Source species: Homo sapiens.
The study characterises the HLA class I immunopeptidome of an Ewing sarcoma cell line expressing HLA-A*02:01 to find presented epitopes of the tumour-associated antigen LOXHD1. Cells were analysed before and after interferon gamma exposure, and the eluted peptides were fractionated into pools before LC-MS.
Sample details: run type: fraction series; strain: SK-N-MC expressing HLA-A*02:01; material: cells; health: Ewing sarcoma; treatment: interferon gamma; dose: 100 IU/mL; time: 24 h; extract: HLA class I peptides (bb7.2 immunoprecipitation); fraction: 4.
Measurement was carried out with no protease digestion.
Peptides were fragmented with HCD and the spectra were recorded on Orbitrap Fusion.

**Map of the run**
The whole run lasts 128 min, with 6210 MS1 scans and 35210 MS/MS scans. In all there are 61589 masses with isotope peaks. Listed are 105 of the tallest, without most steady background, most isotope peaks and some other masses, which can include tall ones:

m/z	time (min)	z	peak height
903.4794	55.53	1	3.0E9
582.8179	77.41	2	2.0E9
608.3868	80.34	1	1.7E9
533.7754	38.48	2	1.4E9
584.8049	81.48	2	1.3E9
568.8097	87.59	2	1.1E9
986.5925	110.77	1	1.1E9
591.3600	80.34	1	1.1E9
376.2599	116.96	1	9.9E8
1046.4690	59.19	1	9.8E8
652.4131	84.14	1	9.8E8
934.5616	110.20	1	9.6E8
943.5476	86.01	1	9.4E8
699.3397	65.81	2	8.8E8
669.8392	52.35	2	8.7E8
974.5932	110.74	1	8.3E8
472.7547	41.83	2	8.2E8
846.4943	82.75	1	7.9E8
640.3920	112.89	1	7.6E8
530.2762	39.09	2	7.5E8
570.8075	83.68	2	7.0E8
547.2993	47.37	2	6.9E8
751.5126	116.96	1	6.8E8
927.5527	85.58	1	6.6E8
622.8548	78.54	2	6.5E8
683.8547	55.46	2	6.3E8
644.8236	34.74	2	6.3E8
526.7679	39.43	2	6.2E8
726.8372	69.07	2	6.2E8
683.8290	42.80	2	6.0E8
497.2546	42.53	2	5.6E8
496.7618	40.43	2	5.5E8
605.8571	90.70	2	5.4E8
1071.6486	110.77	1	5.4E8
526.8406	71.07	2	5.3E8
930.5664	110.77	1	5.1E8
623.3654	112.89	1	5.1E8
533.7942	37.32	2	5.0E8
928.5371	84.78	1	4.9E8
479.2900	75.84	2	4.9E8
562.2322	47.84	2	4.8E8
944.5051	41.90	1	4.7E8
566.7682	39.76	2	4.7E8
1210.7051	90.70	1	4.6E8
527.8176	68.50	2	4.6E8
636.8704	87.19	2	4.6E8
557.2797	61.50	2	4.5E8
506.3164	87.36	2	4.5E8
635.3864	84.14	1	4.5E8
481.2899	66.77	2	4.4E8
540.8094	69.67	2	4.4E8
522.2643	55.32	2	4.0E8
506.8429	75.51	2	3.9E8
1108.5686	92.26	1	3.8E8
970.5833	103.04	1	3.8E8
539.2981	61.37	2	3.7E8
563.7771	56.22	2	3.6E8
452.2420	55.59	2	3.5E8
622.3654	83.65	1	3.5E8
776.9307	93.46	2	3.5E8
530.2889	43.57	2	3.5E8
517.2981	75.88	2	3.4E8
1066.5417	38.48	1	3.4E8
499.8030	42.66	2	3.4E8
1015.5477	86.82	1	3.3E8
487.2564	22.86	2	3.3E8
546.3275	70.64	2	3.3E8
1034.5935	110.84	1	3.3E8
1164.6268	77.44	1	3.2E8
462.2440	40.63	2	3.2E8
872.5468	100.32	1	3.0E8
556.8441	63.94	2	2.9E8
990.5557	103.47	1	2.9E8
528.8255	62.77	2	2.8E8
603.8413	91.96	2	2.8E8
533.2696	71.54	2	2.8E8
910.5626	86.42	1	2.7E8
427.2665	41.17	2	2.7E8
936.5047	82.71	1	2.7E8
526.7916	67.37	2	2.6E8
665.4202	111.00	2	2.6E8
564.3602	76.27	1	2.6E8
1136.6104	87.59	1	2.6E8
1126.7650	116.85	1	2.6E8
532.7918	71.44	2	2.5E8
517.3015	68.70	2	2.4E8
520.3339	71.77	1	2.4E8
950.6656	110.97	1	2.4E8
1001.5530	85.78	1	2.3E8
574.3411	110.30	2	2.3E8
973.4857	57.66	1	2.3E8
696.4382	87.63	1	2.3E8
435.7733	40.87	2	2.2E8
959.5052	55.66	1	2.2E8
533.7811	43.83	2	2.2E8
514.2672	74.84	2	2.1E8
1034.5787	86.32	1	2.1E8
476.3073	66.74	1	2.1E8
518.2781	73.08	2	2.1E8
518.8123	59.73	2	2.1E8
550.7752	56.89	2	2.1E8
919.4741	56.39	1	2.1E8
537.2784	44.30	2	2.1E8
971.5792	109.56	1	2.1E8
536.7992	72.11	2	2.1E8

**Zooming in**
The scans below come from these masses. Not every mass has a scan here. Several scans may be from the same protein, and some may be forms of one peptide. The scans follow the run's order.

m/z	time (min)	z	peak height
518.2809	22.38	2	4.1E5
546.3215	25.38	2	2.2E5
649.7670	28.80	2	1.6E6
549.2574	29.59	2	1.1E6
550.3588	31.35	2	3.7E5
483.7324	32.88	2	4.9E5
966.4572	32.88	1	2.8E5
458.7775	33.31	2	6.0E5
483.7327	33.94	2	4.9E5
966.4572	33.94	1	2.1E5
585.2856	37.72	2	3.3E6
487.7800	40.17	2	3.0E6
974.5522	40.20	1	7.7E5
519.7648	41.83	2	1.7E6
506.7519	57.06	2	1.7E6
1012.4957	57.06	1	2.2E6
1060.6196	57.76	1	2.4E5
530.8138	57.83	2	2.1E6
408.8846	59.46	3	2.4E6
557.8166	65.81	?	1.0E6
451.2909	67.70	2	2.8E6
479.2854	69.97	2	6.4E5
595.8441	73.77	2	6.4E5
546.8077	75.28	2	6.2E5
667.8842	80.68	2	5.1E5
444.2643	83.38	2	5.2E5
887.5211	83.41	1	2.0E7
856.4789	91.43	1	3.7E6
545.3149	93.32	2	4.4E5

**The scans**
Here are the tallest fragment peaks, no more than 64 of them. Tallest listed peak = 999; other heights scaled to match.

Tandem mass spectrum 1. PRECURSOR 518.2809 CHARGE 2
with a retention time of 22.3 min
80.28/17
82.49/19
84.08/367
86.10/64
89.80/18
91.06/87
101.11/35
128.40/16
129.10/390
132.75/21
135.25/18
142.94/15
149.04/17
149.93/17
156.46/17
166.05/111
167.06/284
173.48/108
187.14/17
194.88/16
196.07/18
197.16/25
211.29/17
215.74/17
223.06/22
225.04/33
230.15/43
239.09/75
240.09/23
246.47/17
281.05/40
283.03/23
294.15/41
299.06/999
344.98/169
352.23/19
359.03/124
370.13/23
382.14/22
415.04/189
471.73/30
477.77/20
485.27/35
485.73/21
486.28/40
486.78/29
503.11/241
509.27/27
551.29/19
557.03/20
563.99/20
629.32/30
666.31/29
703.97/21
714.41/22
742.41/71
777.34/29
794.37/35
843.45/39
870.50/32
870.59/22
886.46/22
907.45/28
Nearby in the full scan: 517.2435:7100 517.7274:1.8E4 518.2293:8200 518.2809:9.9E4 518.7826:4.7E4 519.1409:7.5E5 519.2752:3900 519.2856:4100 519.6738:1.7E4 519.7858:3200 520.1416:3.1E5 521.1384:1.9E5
Top hit: KLQDGSIKM[Oxidation]
Reliability: 90%
From: Protein-L-isoaspartate(D-aspartate) O-methyltransferase (PCMT1, P22061)
Annotated peaks: 84.08 is imm(K-NH3), 86.10 is imm(L/I), 101.11 is a1, 166.05 is y1, 230.15 is y2-CH4SO, 294.15 is y2, 352.23 is b3-H2O, 485.27 is b4, 486.28 is p-CH4SO^2+, 509.27 is p-H2O^2+, 551.29 is y5, 629.32 is b6, 666.31 is y6, 714.41 is a7, 742.41 is b7, 777.34 is y7-NH3, 794.37 is y7, 843.45 is y8-CH4SO, 870.50 is b8, 907.45 is y8

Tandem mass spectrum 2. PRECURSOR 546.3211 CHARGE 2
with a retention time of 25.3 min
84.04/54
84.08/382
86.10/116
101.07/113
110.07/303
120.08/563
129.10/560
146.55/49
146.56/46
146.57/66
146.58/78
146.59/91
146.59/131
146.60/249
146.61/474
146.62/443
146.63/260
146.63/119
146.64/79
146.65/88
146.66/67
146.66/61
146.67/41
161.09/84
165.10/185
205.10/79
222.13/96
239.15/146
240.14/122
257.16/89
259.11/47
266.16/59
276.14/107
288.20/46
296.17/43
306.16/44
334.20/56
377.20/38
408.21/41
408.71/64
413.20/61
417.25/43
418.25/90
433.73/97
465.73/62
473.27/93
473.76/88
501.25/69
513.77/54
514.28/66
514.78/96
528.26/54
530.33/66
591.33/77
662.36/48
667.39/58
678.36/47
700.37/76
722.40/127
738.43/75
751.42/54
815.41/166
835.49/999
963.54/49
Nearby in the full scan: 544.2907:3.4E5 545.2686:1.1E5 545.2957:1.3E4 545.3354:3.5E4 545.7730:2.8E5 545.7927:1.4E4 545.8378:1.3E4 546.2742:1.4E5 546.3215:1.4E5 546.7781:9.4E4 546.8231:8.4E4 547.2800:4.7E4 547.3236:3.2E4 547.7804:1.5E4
Top hit: KQPAHLERL
Reliability: 99%
From: BBSome complex member BBS7 (BBS7, Q8IWZ6)
Annotated peaks: 84.04 is imm(E-H2O), 84.08 is imm(K-NH3), 86.10 is imm(L/I), 101.07 is imm(Q), 110.07 is imm(H), 239.15 is b2-H2O, 240.14 is b2-NH3, 257.16 is b2, 288.20 is y2, 306.16 is internal-PAH, 334.20 is y5^2+, 417.25 is y3, 418.25 is y7^2+, 473.27 is y8-H2O^2+, 473.76 is y8-NH3^2+, 530.33 is y4, 667.39 is y5, 738.43 is y6, 835.49 is y7, 963.54 is y8

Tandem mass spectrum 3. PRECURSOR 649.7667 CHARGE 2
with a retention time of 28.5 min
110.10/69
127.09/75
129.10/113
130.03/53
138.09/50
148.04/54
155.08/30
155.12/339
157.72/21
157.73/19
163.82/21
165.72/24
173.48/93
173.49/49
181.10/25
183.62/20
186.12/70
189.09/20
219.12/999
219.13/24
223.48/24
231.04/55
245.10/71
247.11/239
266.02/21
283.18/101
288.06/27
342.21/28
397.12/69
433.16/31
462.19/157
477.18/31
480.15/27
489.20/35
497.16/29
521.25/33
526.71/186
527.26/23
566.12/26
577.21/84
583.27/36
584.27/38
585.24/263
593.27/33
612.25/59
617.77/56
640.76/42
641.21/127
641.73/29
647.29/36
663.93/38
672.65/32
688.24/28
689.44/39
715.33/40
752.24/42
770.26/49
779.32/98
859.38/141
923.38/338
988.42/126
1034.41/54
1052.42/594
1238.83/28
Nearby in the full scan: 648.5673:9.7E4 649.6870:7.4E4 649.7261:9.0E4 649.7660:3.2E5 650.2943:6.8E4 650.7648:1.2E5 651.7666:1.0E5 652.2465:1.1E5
Top hit: no confident match

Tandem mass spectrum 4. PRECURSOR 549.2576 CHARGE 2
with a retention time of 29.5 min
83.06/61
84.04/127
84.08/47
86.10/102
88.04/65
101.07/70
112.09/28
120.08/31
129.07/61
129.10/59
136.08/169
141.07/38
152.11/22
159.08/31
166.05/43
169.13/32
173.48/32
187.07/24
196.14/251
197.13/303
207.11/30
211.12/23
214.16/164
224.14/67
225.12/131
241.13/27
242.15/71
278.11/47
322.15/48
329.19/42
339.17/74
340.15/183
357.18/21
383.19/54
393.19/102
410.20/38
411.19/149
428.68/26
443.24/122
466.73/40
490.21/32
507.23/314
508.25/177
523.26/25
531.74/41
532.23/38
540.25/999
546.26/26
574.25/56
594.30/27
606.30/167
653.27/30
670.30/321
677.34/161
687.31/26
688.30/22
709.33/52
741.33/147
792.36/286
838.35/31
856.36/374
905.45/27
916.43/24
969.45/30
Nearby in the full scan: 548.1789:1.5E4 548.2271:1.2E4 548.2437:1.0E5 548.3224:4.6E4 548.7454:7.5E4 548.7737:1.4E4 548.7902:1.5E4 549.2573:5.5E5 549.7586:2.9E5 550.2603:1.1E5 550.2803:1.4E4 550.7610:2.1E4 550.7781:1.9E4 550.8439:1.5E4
Top hit: QLDAYNARM[Oxidation]
Reliability: 99%
From: THO complex subunit 4 (ALYREF, Q86V81)
Annotated peaks: 84.04 is imm(Q-NH3), 86.10 is imm(L/I), 88.04 is imm(D), 101.07 is a1, 112.09 is imm(R-NH3), 136.08 is imm(Y), 159.08 is internal-DA-CO, 166.05 is y1, 187.07 is internal-DA, 214.16 is a2, 224.14 is b2-H2O, 225.12 is b2-NH3, 242.15 is b2, 278.11 is internal-YN, 322.15 is y2, 329.19 is y3-CH4SO, 339.17 is b3-H2O, 340.15 is b3-NH3, 357.18 is b3, 393.19 is y3, 410.20 is b4-H2O, 411.19 is b4-NH3, 428.68 is y7^2+, 443.24 is y4-CH4SO, 466.73 is b8^2+, 490.21 is y4-NH3, 507.23 is y4, 540.25 is p-H2O^2+, 574.25 is b5-NH3, 606.30 is y5-CH4SO, 653.27 is y5-NH3, 670.30 is y5, 677.34 is y6-CH4SO, 687.31 is b6-H2O, 688.30 is b6-NH3, 741.33 is y6, 792.36 is y7-CH4SO, 838.35 is y7-H2O, 856.36 is y7, 905.45 is y8-CH4SO, 969.45 is y8

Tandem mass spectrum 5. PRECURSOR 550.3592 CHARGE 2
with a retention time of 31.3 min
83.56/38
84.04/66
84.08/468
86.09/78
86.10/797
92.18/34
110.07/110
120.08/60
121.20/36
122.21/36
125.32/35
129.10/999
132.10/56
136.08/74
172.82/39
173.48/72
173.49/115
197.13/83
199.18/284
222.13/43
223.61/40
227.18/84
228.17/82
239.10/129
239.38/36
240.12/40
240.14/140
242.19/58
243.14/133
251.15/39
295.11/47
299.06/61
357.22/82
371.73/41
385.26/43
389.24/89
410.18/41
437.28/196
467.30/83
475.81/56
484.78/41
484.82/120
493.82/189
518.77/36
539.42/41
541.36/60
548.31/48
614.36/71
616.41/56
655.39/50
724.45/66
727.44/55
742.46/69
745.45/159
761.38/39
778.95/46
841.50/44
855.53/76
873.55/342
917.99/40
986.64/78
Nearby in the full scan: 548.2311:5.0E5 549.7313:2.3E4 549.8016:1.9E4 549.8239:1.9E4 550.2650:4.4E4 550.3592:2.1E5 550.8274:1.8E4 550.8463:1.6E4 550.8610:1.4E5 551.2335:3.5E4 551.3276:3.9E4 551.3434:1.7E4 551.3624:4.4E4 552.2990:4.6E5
Top hit: ILKEKVKEL
Reliability: 95%
From: RING finger protein 24 (RNF24, Q9Y225)
Annotated peaks: 84.04 is imm(E-H2O), 84.08 is imm(K-NH3), 86.10 is imm(L/I), 132.10 is y1, 199.18 is a2, 227.18 is b2, 228.17 is internal-KV, 242.19 is internal-LK, 243.14 is y2-H2O, 357.22 is internal-EKV, 389.24 is y3, 437.28 is y7^2+, 475.81 is b8-H2O^2+, 484.82 is b8^2+, 493.82 is y8^2+, 541.36 is p-H2O^2+, 616.41 is y5, 727.44 is y6-H2O, 745.45 is y6, 855.53 is y7-H2O, 873.55 is y7, 986.64 is y8

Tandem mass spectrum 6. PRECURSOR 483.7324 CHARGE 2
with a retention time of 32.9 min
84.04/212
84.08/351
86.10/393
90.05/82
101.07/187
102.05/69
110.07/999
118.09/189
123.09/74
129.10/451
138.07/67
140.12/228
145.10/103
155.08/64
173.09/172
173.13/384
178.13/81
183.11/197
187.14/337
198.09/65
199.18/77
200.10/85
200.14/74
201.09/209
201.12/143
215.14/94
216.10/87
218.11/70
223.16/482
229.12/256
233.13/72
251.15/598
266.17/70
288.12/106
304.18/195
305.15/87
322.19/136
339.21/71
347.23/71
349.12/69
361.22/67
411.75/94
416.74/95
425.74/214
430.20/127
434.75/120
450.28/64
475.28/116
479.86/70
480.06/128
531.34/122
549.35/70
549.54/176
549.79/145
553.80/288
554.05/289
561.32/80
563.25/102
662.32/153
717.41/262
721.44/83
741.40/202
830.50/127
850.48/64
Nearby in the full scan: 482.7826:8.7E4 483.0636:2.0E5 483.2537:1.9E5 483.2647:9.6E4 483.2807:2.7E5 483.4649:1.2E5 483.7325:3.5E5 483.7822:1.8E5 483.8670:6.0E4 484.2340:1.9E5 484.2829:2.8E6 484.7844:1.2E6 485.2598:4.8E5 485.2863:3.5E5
Top hit: TLSNM[Oxidation]VSQA
Reliability: 90%
From: Tyrosine-protein phosphatase non-receptor type 13 (PTPN13, Q12923)
Annotated peaks: 84.04 is imm(Q-NH3), 86.10 is imm(L/I), 90.05 is y1, 101.07 is imm(Q), 187.14 is a2, 200.10 is y2-H2O, 201.09 is y2-NH3, 215.14 is b2, 218.11 is y2, 288.12 is y3-NH3, 305.15 is y3, 563.25 is b5, 662.32 is b6
Looks chimeric with: HLAKVTAEV, charge 2, m/z 484.28; its peaks: 118.09 is y1, 251.15 is b2, 322.19 is b3, 450.28 is b4, 549.35 is b5, 717.41 is y7, 721.44 is b7, 830.50 is y8, 850.48 is b8

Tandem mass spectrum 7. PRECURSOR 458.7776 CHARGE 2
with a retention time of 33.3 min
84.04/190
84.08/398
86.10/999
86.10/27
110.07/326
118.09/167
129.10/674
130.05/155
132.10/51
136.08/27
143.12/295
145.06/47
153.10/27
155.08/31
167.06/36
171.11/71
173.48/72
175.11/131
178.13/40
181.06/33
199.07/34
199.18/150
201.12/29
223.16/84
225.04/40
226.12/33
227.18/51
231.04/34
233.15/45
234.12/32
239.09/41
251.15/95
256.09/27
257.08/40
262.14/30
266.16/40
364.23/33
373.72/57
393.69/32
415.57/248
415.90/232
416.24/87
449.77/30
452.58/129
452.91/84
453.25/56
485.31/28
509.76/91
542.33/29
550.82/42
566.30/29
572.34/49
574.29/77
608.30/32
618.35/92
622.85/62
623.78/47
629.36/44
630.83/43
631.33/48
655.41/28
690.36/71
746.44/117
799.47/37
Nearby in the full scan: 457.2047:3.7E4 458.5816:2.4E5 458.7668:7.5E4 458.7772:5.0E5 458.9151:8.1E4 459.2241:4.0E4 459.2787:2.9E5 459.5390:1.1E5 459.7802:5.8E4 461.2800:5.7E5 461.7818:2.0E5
Top hit: GLKKDLSGV
Reliability: 90%
From: Serine/threonine-protein kinase RIO1 (RIOK1, Q9BRS2)
Annotated peaks: 84.08 is imm(K-NH3), 86.10 is imm(L/I), 118.09 is y1, 143.12 is a2, 153.10 is b2-H2O, 171.11 is b2, 175.11 is y2, 262.14 is y3, 373.72 is y7^2+, 449.77 is p-H2O^2+, 485.31 is internal-LKKD, 542.33 is b5, 618.35 is y6, 655.41 is b6, 746.44 is y7, 799.47 is b8

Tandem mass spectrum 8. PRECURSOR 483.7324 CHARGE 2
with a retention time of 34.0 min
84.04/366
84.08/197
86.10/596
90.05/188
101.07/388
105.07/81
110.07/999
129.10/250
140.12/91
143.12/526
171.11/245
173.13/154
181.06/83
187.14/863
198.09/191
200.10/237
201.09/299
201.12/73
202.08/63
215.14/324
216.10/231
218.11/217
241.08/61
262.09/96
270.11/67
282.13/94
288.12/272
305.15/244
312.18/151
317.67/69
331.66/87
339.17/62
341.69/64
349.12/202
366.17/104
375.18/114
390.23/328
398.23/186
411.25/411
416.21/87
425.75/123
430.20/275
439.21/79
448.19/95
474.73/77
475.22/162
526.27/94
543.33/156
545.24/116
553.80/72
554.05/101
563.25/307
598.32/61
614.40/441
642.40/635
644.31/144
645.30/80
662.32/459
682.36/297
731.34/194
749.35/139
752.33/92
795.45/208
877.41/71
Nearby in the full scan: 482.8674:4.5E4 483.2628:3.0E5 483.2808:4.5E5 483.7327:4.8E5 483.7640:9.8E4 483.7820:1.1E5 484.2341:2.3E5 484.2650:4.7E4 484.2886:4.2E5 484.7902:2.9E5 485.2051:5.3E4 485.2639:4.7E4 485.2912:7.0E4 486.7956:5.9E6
The same precursor as scan 6. The peaks in common include scan 6's b2, b5, b6, y1, y2 and y3.
Top hit: TLSNM[Oxidation]VSQA
Reliability: 99%
From: Tyrosine-protein phosphatase non-receptor type 13 (PTPN13, Q12923)
Annotated peaks: 84.04 is imm(Q-NH3), 86.10 is imm(L/I), 90.05 is y1, 101.07 is imm(Q), 187.14 is a2, 200.10 is y2-H2O, 201.09 is y2-NH3, 215.14 is b2, 218.11 is y2, 288.12 is y3-NH3, 305.15 is y3, 349.12 is internal-SNM[Oxidation], 416.21 is b4, 448.19 is internal-SNM[Oxidation]V, 474.73 is p-H2O^2+, 475.22 is p-NH3^2+, 545.24 is b5-H2O, 563.25 is b5, 598.32 is b6-CH4SO, 644.31 is b6-H2O, 645.30 is b6-NH3, 662.32 is b6, 731.34 is b7-H2O, 749.35 is b7, 752.33 is y7, 877.41 is b8

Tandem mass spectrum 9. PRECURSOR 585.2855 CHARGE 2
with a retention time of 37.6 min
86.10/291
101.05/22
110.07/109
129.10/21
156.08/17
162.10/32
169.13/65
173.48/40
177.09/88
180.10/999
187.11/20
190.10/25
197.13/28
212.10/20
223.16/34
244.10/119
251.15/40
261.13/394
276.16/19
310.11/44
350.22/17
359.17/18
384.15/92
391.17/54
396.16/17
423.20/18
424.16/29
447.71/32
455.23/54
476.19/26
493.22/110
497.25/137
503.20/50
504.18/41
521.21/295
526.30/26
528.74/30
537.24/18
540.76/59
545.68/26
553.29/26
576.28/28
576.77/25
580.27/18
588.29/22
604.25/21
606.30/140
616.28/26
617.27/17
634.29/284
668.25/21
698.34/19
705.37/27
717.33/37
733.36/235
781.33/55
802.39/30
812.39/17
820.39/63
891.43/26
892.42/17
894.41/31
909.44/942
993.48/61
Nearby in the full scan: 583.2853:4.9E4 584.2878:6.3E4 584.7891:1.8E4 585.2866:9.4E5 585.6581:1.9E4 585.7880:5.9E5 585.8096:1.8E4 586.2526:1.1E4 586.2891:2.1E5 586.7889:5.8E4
Top hit: IM[Oxidation]PNGDHIVSA
Reliability: 99%
From: Platelet-activating factor acetylhydrolase IB subunit beta (PAFAH1B1, P43034)
Annotated peaks: 86.10 is imm(L/I), 110.07 is imm(H), 177.09 is y2, 187.11 is internal-VS, 197.13 is b2-CH4SO, 212.10 is internal-PN, 223.16 is internal-HI-CO, 251.15 is internal-HI, 261.13 is b2, 276.16 is y3, 310.11 is internal-GDH, 350.22 is internal-HIV, 384.15 is internal-PNGD, 391.17 is b7^2+, 423.20 is internal-GDHI, 424.16 is internal-NGDH, 447.71 is b8^2+, 455.23 is y9^2+, 497.25 is b9^2+, 521.21 is internal-PNGDH, 526.30 is y5, 528.74 is y10^2+, 540.76 is b10^2+, 553.29 is p-CH4SO^2+, 576.28 is p-H2O^2+, 576.77 is p-NH3^2+, 580.27 is b6-CH4SO, 634.29 is internal-PNGDHI, 698.34 is y7, 717.33 is b7-CH4SO, 781.33 is b7, 812.39 is y8, 891.43 is y9-H2O, 892.42 is y9-NH3, 894.41 is b8, 909.44 is y9, 993.48 is b9

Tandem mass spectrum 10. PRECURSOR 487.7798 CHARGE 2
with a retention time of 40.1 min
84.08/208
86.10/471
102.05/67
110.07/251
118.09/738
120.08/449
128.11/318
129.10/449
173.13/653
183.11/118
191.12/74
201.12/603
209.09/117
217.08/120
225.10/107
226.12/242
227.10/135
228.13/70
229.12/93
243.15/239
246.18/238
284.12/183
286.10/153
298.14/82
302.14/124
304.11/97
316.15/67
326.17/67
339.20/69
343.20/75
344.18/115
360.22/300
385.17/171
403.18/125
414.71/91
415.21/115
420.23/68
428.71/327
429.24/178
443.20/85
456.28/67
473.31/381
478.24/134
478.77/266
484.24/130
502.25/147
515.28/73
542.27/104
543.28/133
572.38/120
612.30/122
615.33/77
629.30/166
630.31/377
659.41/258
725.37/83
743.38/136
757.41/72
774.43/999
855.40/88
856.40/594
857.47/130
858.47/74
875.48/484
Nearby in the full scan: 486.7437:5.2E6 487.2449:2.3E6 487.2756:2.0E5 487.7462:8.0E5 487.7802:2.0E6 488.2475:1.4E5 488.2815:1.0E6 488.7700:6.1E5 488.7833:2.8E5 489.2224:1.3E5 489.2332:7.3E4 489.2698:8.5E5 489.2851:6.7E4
Top hit: VTDSVINKV
Reliability: 99%
From: Serine/threonine-protein kinase RIO1 (RIOK1, Q9BRS2)
Annotated peaks: 84.08 is imm(K-NH3), 86.10 is imm(L/I), 118.09 is y1, 173.13 is a2, 183.11 is b2-H2O, 201.12 is b2, 217.08 is internal-TD, 228.13 is internal-IN, 243.15 is internal-NK, 246.18 is y2, 284.12 is internal-DSV-H2O, 286.10 is internal-TDS-H2O, 298.14 is b3-H2O, 302.14 is internal-DSV, 304.11 is internal-TDS, 316.15 is b3, 343.20 is y3-NH3, 360.22 is y3, 385.17 is b4-H2O, 403.18 is b4, 420.23 is b8-H2O^2+, 429.24 is b8^2+, 456.28 is y4-NH3, 473.31 is y4, 478.77 is p-H2O^2+, 484.24 is b5-H2O, 502.25 is b5, 572.38 is y5, 615.33 is b6, 659.41 is y6, 757.41 is y7-NH3, 774.43 is y7, 857.47 is b8, 875.48 is y8
Looks chimeric with: FASHVSPEV, charge 2, m/z 486.74; its peaks: 344.18 is y3, 443.20 is b4, 542.27 is b5, 629.30 is b6, 855.40 is b8

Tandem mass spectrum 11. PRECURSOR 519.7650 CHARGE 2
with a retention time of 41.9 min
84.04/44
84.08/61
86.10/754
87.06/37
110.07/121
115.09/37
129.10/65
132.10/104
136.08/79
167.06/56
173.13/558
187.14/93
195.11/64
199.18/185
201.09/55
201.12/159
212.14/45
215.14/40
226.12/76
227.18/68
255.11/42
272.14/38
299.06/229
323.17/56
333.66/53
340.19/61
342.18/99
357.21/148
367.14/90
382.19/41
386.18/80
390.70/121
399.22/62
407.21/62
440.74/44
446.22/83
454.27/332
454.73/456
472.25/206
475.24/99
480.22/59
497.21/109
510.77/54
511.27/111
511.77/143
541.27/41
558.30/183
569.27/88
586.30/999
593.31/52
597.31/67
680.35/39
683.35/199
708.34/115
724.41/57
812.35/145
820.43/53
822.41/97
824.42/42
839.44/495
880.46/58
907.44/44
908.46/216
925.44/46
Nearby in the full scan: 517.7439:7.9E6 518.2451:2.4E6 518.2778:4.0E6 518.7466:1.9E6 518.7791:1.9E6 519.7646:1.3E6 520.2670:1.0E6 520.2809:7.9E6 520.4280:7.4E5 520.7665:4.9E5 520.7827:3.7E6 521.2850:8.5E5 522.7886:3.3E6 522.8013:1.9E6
Top hit: LLDNHLNEA
Reliability: 99%
From: Solute carrier family 45 member 4 (SLC45A4, Q5BKX6)
Annotated peaks: 84.04 is imm(E-H2O), 86.10 is imm(L/I), 87.06 is imm(N), 110.07 is imm(H), 199.18 is a2, 201.09 is y2-H2O, 227.18 is b2, 367.14 is internal-DNH, 446.22 is y4, 475.24 is b8^2+, 480.22 is internal-LDNH, 593.31 is b5, 812.35 is y7, 820.43 is b7, 925.44 is y8
Looks chimeric with: SIDRNPPQL, charge 2, m/z 520.28; its peaks: 132.10 is y1, 201.12 is b2, 357.21 is y3, 454.27 is y4, 472.25 is b4, 586.30 is b5, 683.35 is b6, 724.41 is y6, 839.44 is y7, 908.46 is b8

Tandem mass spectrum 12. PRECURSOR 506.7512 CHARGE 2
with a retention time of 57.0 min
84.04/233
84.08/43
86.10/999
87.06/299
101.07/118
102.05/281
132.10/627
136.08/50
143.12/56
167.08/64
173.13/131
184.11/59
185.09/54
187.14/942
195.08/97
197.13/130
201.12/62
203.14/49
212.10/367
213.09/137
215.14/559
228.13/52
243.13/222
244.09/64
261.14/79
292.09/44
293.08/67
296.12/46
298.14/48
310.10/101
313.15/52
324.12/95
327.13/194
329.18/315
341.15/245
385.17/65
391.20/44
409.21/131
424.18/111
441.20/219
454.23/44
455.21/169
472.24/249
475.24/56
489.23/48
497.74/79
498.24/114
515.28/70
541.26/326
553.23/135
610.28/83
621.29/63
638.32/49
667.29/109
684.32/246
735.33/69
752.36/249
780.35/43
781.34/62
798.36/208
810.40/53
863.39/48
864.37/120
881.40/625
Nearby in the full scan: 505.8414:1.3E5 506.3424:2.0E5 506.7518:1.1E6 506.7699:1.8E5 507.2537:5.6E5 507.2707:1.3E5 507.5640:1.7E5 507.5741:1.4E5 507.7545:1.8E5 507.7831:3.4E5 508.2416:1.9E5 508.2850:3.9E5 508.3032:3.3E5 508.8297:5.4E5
Top hit: TLNPDPNEI
Reliability: 99%
From: Isopentenyl-diphosphate Delta-isomerase 1 (IDI1, Q13907)
Annotated peaks: 84.04 is imm(E-H2O), 86.10 is imm(L/I), 87.06 is imm(N), 102.05 is imm(E), 132.10 is y1, 184.11 is internal-NP-CO, 185.09 is internal-PD-CO, 187.14 is a2, 197.13 is b2-H2O, 212.10 is internal-NP, 213.09 is internal-PD, 215.14 is b2, 228.13 is internal-LN, 243.13 is y2-H2O, 244.09 is internal-NE, 261.14 is y2, 327.13 is internal-NPD, 329.18 is b3, 341.15 is internal-PNE, 409.21 is b4-NH3, 424.18 is internal-NPDP, 454.23 is y4-H2O, 455.21 is y4-NH3, 472.24 is y4, 497.74 is p-H2O^2+, 498.24 is p-NH3^2+, 541.26 is b5, 553.23 is internal-PDPNE, 621.29 is b6-NH3, 638.32 is b6, 684.32 is y6, 735.33 is b7-NH3, 752.36 is b7, 780.35 is y7-H2O, 781.34 is y7-NH3, 798.36 is y7, 863.39 is b8-H2O, 864.37 is b8-NH3, 881.40 is b8

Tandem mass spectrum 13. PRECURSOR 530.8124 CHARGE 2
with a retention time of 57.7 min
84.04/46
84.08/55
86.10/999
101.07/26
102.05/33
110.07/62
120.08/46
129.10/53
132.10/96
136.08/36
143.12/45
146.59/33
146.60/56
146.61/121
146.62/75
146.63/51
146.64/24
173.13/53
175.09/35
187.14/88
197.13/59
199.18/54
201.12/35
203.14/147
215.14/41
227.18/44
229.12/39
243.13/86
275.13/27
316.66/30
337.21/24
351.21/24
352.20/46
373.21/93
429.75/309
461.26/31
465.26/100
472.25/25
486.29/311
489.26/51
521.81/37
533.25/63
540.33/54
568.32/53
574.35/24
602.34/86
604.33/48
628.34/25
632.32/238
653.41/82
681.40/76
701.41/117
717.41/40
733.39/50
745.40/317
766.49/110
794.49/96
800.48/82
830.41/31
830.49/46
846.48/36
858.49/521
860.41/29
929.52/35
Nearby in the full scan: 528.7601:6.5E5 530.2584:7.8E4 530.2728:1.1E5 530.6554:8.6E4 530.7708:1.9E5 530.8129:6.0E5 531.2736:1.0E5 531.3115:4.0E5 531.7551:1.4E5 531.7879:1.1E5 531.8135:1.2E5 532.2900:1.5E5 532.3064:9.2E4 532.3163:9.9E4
Top hit: TLHHLVVEI
Reliability: 99%
From: 8-oxo-dGDP phosphatase NUDT18 (NUDT18, Q6ZVK8)
Annotated peaks: 84.04 is imm(E-H2O), 86.10 is imm(L/I), 102.05 is imm(E), 110.07 is imm(H), 132.10 is y1, 187.14 is a2, 197.13 is b2-H2O, 215.14 is b2, 243.13 is y2-H2O, 351.21 is b6^2+, 352.20 is b3, 461.26 is a4, 465.26 is b8^2+, 489.26 is b4, 521.81 is p-H2O^2+, 574.35 is a5, 602.34 is b5, 701.41 is b6, 800.48 is b7, 846.48 is y7, 929.52 is b8

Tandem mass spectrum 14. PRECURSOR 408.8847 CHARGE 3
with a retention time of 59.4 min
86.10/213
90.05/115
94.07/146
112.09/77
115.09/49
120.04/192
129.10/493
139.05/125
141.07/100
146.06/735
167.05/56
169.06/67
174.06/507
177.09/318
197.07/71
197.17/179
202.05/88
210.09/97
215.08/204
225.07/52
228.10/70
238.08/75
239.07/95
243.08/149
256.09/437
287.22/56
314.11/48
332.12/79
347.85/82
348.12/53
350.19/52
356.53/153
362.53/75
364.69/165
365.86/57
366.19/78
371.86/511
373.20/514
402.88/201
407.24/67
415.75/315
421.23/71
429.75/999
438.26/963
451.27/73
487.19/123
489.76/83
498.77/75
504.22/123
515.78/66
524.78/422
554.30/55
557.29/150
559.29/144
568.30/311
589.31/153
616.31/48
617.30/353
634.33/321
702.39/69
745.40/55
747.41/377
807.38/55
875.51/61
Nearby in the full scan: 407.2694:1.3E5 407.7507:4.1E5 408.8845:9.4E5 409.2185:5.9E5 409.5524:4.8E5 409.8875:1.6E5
Top hit: not identified

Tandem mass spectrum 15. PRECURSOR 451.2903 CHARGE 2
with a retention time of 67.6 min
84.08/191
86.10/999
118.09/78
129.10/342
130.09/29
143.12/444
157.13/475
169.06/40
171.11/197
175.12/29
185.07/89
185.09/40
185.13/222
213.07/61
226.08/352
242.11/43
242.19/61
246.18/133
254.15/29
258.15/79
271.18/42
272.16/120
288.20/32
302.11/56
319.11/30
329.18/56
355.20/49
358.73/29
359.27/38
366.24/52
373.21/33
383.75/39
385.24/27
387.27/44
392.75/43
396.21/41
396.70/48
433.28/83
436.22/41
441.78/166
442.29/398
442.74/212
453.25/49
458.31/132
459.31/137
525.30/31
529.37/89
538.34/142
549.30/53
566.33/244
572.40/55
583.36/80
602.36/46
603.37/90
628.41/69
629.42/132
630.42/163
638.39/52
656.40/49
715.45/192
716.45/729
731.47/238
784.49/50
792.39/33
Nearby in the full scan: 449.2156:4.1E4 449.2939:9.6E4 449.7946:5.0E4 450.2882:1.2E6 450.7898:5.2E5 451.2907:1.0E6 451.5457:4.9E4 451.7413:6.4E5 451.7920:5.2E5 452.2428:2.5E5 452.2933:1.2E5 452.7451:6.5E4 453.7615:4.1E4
Top hit: GLTTGLLKV
Reliability: 99%
From: S phase cyclin A-associated protein in the endoplasmic reticulum (SCAPER, Q9BY12)
Annotated peaks: 84.08 is imm(K-NH3), 86.10 is imm(L/I), 118.09 is y1, 143.12 is a2, 171.11 is b2, 246.18 is y2, 254.15 is b3-H2O, 272.16 is b3, 355.20 is b4-H2O, 359.27 is y3, 366.24 is y7^2+, 373.21 is b4, 383.75 is b8-H2O^2+, 385.24 is internal-TGLL, 392.75 is b8^2+, 442.29 is p-H2O^2+, 525.30 is b6-H2O, 529.37 is y5, 630.42 is y6, 638.39 is b7-H2O, 656.40 is b7, 731.47 is y7, 784.49 is b8
Looks chimeric with: ALSGLAVRL, charge 2, m/z 450.29; its peaks: 185.13 is b2, 288.20 is y2, 329.18 is b4, 387.27 is y3, 458.31 is y4, 628.41 is y6, 715.45 is y7

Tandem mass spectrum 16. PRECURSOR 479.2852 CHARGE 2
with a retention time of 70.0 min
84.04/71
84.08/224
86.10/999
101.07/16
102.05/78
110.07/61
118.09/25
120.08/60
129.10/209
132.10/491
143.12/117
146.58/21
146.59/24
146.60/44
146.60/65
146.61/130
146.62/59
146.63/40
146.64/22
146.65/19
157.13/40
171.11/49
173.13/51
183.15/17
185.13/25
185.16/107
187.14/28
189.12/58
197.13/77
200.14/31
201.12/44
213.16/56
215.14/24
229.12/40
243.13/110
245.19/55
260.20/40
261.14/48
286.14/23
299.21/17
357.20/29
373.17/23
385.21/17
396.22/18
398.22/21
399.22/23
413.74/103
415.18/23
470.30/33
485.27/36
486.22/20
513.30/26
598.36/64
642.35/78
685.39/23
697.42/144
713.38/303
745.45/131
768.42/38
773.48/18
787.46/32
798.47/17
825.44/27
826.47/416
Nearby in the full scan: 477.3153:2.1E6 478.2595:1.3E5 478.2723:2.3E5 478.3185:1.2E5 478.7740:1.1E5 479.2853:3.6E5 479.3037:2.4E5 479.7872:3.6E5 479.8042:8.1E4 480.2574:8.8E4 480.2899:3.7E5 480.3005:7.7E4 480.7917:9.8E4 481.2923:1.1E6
Top hit: no confident match

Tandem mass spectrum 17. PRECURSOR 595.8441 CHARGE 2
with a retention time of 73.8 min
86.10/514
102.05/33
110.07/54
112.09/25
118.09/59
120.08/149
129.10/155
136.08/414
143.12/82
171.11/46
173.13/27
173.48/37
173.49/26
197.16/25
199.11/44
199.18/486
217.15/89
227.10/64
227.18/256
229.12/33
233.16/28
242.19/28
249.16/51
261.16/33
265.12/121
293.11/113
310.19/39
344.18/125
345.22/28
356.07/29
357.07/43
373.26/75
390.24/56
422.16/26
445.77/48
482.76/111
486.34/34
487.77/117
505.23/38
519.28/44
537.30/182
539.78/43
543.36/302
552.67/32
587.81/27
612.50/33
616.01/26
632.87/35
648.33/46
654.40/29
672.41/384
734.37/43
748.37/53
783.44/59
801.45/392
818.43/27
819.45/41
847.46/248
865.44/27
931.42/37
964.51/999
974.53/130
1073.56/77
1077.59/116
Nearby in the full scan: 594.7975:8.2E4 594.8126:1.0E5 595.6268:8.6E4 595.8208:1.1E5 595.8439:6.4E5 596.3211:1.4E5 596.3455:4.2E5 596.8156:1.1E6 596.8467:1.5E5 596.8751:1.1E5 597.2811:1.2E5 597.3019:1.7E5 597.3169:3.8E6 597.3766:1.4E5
Top hit: LLYEEGLRVV
Reliability: 99%
From: Tyrosyl-DNA phosphodiesterase 1 (TDP1, Q9NUW8)
Annotated peaks: 86.10 is imm(L/I), 102.05 is imm(E), 112.09 is imm(R-NH3), 118.09 is y1, 136.08 is imm(Y), 143.12 is internal-GL-CO, 171.11 is internal-GL, 199.18 is a2, 217.15 is y2, 227.18 is b2, 265.12 is internal-YE-CO, 293.11 is internal-YE, 373.26 is y3, 390.24 is b3, 422.16 is internal-YEE, 482.76 is y8^2+, 486.34 is y4, 487.77 is b8^2+, 519.28 is b4, 537.30 is b9^2+, 543.36 is y5, 648.33 is b5, 654.40 is y6-H2O, 672.41 is y6, 783.44 is y7-H2O, 801.45 is y7, 818.43 is b7, 964.51 is y8, 974.53 is b8, 1077.59 is y9

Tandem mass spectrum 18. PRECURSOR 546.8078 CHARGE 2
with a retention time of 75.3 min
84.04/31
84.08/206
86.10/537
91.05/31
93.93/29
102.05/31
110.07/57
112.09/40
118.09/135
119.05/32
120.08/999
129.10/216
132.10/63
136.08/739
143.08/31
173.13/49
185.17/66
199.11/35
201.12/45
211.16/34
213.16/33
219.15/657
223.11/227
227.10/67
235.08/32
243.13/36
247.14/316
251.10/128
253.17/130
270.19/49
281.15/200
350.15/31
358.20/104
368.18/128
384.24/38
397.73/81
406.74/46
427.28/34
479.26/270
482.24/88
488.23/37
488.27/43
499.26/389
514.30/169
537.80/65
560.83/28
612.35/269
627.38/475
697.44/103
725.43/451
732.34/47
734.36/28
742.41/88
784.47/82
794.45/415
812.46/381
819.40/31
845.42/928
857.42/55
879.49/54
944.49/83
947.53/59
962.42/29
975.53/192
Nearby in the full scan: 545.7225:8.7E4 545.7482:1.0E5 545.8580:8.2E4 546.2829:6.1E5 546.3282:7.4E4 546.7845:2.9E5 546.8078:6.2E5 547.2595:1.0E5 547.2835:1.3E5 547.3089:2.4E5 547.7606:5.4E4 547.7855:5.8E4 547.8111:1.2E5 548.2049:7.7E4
Top hit: RVQDLISYV
Reliability: 99%
From: S phase cyclin A-associated protein in the endoplasmic reticulum (SCAPER, Q9BY12)
Annotated peaks: 84.04 is imm(Q-NH3), 86.10 is imm(L/I), 112.09 is imm(R-NH3), 118.09 is y1, 136.08 is imm(Y), 173.13 is internal-IS-CO, 201.12 is internal-IS, 223.11 is internal-SY-CO, 251.10 is internal-SY, 281.15 is y2, 368.18 is y3, 384.24 is b3, 397.73 is b7-H2O^2+, 406.74 is b7^2+, 479.26 is b8-H2O^2+, 482.24 is b4-NH3, 488.27 is b8^2+, 499.26 is b4, 537.80 is p-H2O^2+, 612.35 is b5, 697.44 is a6, 725.43 is b6, 784.47 is a7, 794.45 is b7-H2O, 812.46 is b7, 947.53 is a8, 975.53 is b8
Looks chimeric with: FVCDIRPEI, charge 2, m/z 546.28; its peaks: 132.10 is y1, 247.14 is b2, 350.15 is b3, 358.20 is y3, 514.30 is y4, 627.38 is y5, 734.36 is b6, 742.41 is y6, 845.42 is y7, 944.49 is y8

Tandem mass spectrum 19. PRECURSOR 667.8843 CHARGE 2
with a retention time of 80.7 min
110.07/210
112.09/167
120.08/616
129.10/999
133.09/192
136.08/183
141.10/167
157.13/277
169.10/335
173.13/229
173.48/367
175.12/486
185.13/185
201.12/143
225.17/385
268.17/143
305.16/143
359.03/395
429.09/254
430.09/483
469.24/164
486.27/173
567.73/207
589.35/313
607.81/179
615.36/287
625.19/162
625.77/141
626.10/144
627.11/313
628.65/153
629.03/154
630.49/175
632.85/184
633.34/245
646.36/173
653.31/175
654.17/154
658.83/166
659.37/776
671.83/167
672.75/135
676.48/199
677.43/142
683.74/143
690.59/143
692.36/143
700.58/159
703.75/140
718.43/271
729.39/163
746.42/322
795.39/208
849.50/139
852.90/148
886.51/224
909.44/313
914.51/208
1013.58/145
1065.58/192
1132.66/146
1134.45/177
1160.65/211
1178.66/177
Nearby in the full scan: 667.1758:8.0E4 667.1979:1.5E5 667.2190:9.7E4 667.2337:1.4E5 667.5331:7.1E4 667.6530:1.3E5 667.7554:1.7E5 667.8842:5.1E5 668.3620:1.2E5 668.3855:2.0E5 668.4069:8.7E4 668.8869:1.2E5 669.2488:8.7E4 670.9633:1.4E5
Top hit: RLSEFIPAVFR
Reliability: 99%
From: WASH complex subunit 5 (WASHC5, Q12768)
Annotated peaks: 112.09 is imm(R-NH3), 120.08 is imm(F), 175.12 is y1, 268.17 is internal-PAV, 305.16 is y2-NH3, 469.24 is b4-NH3, 486.27 is b4, 589.35 is y5, 633.34 is b5, 659.37 is p-NH3^2+, 718.43 is a6, 729.39 is b6-NH3, 746.42 is b6, 849.50 is y7, 886.51 is a8, 914.51 is b8, 1013.58 is b9, 1065.58 is y9, 1132.66 is a10, 1160.65 is b10, 1178.66 is y10

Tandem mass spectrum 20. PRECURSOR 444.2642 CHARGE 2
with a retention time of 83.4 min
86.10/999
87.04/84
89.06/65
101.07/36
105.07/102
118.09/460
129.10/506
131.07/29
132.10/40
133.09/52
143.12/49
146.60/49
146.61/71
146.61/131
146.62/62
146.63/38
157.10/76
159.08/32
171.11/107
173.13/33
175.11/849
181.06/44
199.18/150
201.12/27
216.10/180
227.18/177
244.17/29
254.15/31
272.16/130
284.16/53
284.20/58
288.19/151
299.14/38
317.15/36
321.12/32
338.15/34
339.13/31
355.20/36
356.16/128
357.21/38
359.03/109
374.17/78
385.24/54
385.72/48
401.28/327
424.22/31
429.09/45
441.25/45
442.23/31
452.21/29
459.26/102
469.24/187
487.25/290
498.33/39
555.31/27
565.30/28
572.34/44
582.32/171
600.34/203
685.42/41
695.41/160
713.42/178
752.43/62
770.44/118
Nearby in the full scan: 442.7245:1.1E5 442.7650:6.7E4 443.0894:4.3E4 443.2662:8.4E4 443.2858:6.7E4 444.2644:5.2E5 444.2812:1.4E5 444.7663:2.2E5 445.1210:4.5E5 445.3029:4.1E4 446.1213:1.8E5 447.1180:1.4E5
Top hit: SQTGILLGV
Reliability: 99%
From: Tyrosine-protein phosphatase non-receptor type 13 (PTPN13, Q12923)
Annotated peaks: 86.10 is imm(L/I), 101.07 is imm(Q), 118.09 is y1, 143.12 is internal-GI-CO, 157.10 is y2-H2O, 159.08 is internal-TG, 171.11 is internal-GI, 175.11 is y2, 199.18 is internal-IL-CO, 216.10 is b2, 227.18 is internal-IL, 254.15 is internal-TGI-H2O, 272.16 is internal-TGI, 284.20 is internal-GIL, 288.19 is y3, 299.14 is b3-H2O, 317.15 is b3, 356.16 is b4-H2O, 374.17 is b4, 385.24 is internal-TGIL, 401.28 is y4, 459.26 is a5, 469.24 is b5-H2O, 487.25 is b5, 572.34 is a6, 582.32 is b6-H2O, 600.34 is b6, 685.42 is a7, 695.41 is b7-H2O, 713.42 is b7, 752.43 is b8-H2O, 770.44 is b8

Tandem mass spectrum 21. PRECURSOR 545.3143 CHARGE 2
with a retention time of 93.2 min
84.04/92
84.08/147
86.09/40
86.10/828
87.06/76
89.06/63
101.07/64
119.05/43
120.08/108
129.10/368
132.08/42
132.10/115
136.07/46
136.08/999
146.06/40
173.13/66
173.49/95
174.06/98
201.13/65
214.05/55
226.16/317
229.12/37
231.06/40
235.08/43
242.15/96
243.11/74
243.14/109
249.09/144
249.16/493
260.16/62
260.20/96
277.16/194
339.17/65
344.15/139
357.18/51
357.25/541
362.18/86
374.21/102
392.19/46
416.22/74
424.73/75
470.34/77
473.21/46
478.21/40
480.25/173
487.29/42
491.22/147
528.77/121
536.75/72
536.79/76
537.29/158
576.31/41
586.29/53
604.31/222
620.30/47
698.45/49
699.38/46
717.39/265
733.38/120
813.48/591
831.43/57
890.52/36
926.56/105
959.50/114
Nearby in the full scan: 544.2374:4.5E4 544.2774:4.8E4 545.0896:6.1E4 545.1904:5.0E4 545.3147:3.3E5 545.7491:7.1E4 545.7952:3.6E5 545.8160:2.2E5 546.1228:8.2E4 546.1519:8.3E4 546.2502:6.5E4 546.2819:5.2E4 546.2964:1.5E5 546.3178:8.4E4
Top hit: YLDDLLPKL
Reliability: 99%
From: Ubiquitin-protein ligase E3B (UBE3B, Q7Z3V4)
Annotated peaks: 84.08 is imm(K-NH3), 86.10 is imm(L/I), 132.10 is y1, 136.08 is imm(Y), 201.13 is internal-LD-CO, 226.16 is internal-PK, 229.12 is internal-LD, 231.06 is internal-DD, 249.16 is a2, 260.20 is y2, 277.16 is b2, 344.15 is internal-LDD, 357.25 is y3, 392.19 is b3, 470.34 is y4, 620.30 is b5, 698.45 is y6, 733.38 is b6, 813.48 is y7, 926.56 is y8
Looks chimeric with: TM[Oxidation]LELINQL, charge 2, m/z 545.80; its peaks: 249.09 is b2, 260.16 is y2, 362.18 is b3, 374.21 is y3, 487.29 is y4, 491.22 is b4, 604.31 is b5, 717.39 is b6, 831.43 is b7, 959.50 is b8

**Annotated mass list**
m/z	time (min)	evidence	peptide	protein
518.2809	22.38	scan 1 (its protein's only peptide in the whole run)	KLQDGSIKM[Oxidation]	PCMT1 (rests on one peptide)
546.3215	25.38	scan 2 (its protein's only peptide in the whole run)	KQPAHLERL	BBS7 (rests on one peptide)
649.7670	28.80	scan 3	unassigned	-
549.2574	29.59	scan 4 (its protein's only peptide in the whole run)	QLDAYNARM[Oxidation]	ALYREF (rests on one peptide)
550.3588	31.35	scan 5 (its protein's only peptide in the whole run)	ILKEKVKEL	RNF24 (rests on one peptide)
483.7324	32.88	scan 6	TLSNM[Oxidation]VSQA	PTPN13
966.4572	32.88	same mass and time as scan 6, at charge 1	TLSNM[Oxidation]VSQA	PTPN13
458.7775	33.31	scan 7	GLKKDLSGV	RIOK1
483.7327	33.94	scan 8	TLSNM[Oxidation]VSQA	PTPN13
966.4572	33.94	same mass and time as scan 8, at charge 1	TLSNM[Oxidation]VSQA	PTPN13
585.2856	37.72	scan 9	IM[Oxidation]PNGDHIVSA	PAFAH1B1
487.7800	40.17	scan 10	VTDSVINKV	RIOK1
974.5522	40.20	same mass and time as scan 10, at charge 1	VTDSVINKV	RIOK1
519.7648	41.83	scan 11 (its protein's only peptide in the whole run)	LLDNHLNEA	SLC45A4 (rests on one peptide)
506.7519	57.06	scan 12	TLNPDPNEI	IDI1
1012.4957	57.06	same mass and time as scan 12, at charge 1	TLNPDPNEI	IDI1
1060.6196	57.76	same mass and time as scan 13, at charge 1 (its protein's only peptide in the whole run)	TLHHLVVEI	NUDT18 (rests on one peptide)
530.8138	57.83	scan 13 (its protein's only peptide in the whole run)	TLHHLVVEI	NUDT18 (rests on one peptide)
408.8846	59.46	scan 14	unassigned	-
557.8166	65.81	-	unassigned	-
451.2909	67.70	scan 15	GLTTGLLKV	SCAPER
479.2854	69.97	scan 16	unassigned	-
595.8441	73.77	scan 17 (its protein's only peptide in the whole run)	LLYEEGLRVV	TDP1 (rests on one peptide)
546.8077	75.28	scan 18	RVQDLISYV	SCAPER
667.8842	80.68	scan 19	RLSEFIPAVFR	WASHC5
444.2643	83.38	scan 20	SQTGILLGV	PTPN13
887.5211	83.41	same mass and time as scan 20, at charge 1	SQTGILLGV	PTPN13
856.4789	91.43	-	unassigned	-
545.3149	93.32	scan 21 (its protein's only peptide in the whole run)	YLDDLLPKL	UBE3B (rests on one peptide)

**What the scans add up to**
- Scans 6, 8 and 20: 2 peptides of Tyrosine-protein phosphatase non-receptor type 13 (PTPN13, Q12923). These scans cover residues 789-797 and 1682-1690 of its 2485 residues.
- Scans 7 and 10: 2 peptides of Serine/threonine-protein kinase RIO1 (RIOK1, Q9BRS2). These scans cover residues 127-135 and 471-479 of its 568 residues.
- Scans 15 and 18: 2 peptides of S phase cyclin A-associated protein in the endoplasmic reticulum (SCAPER, Q9BY12). These scans cover residues 1048-1056 and 1098-1106 of its 1400 residues.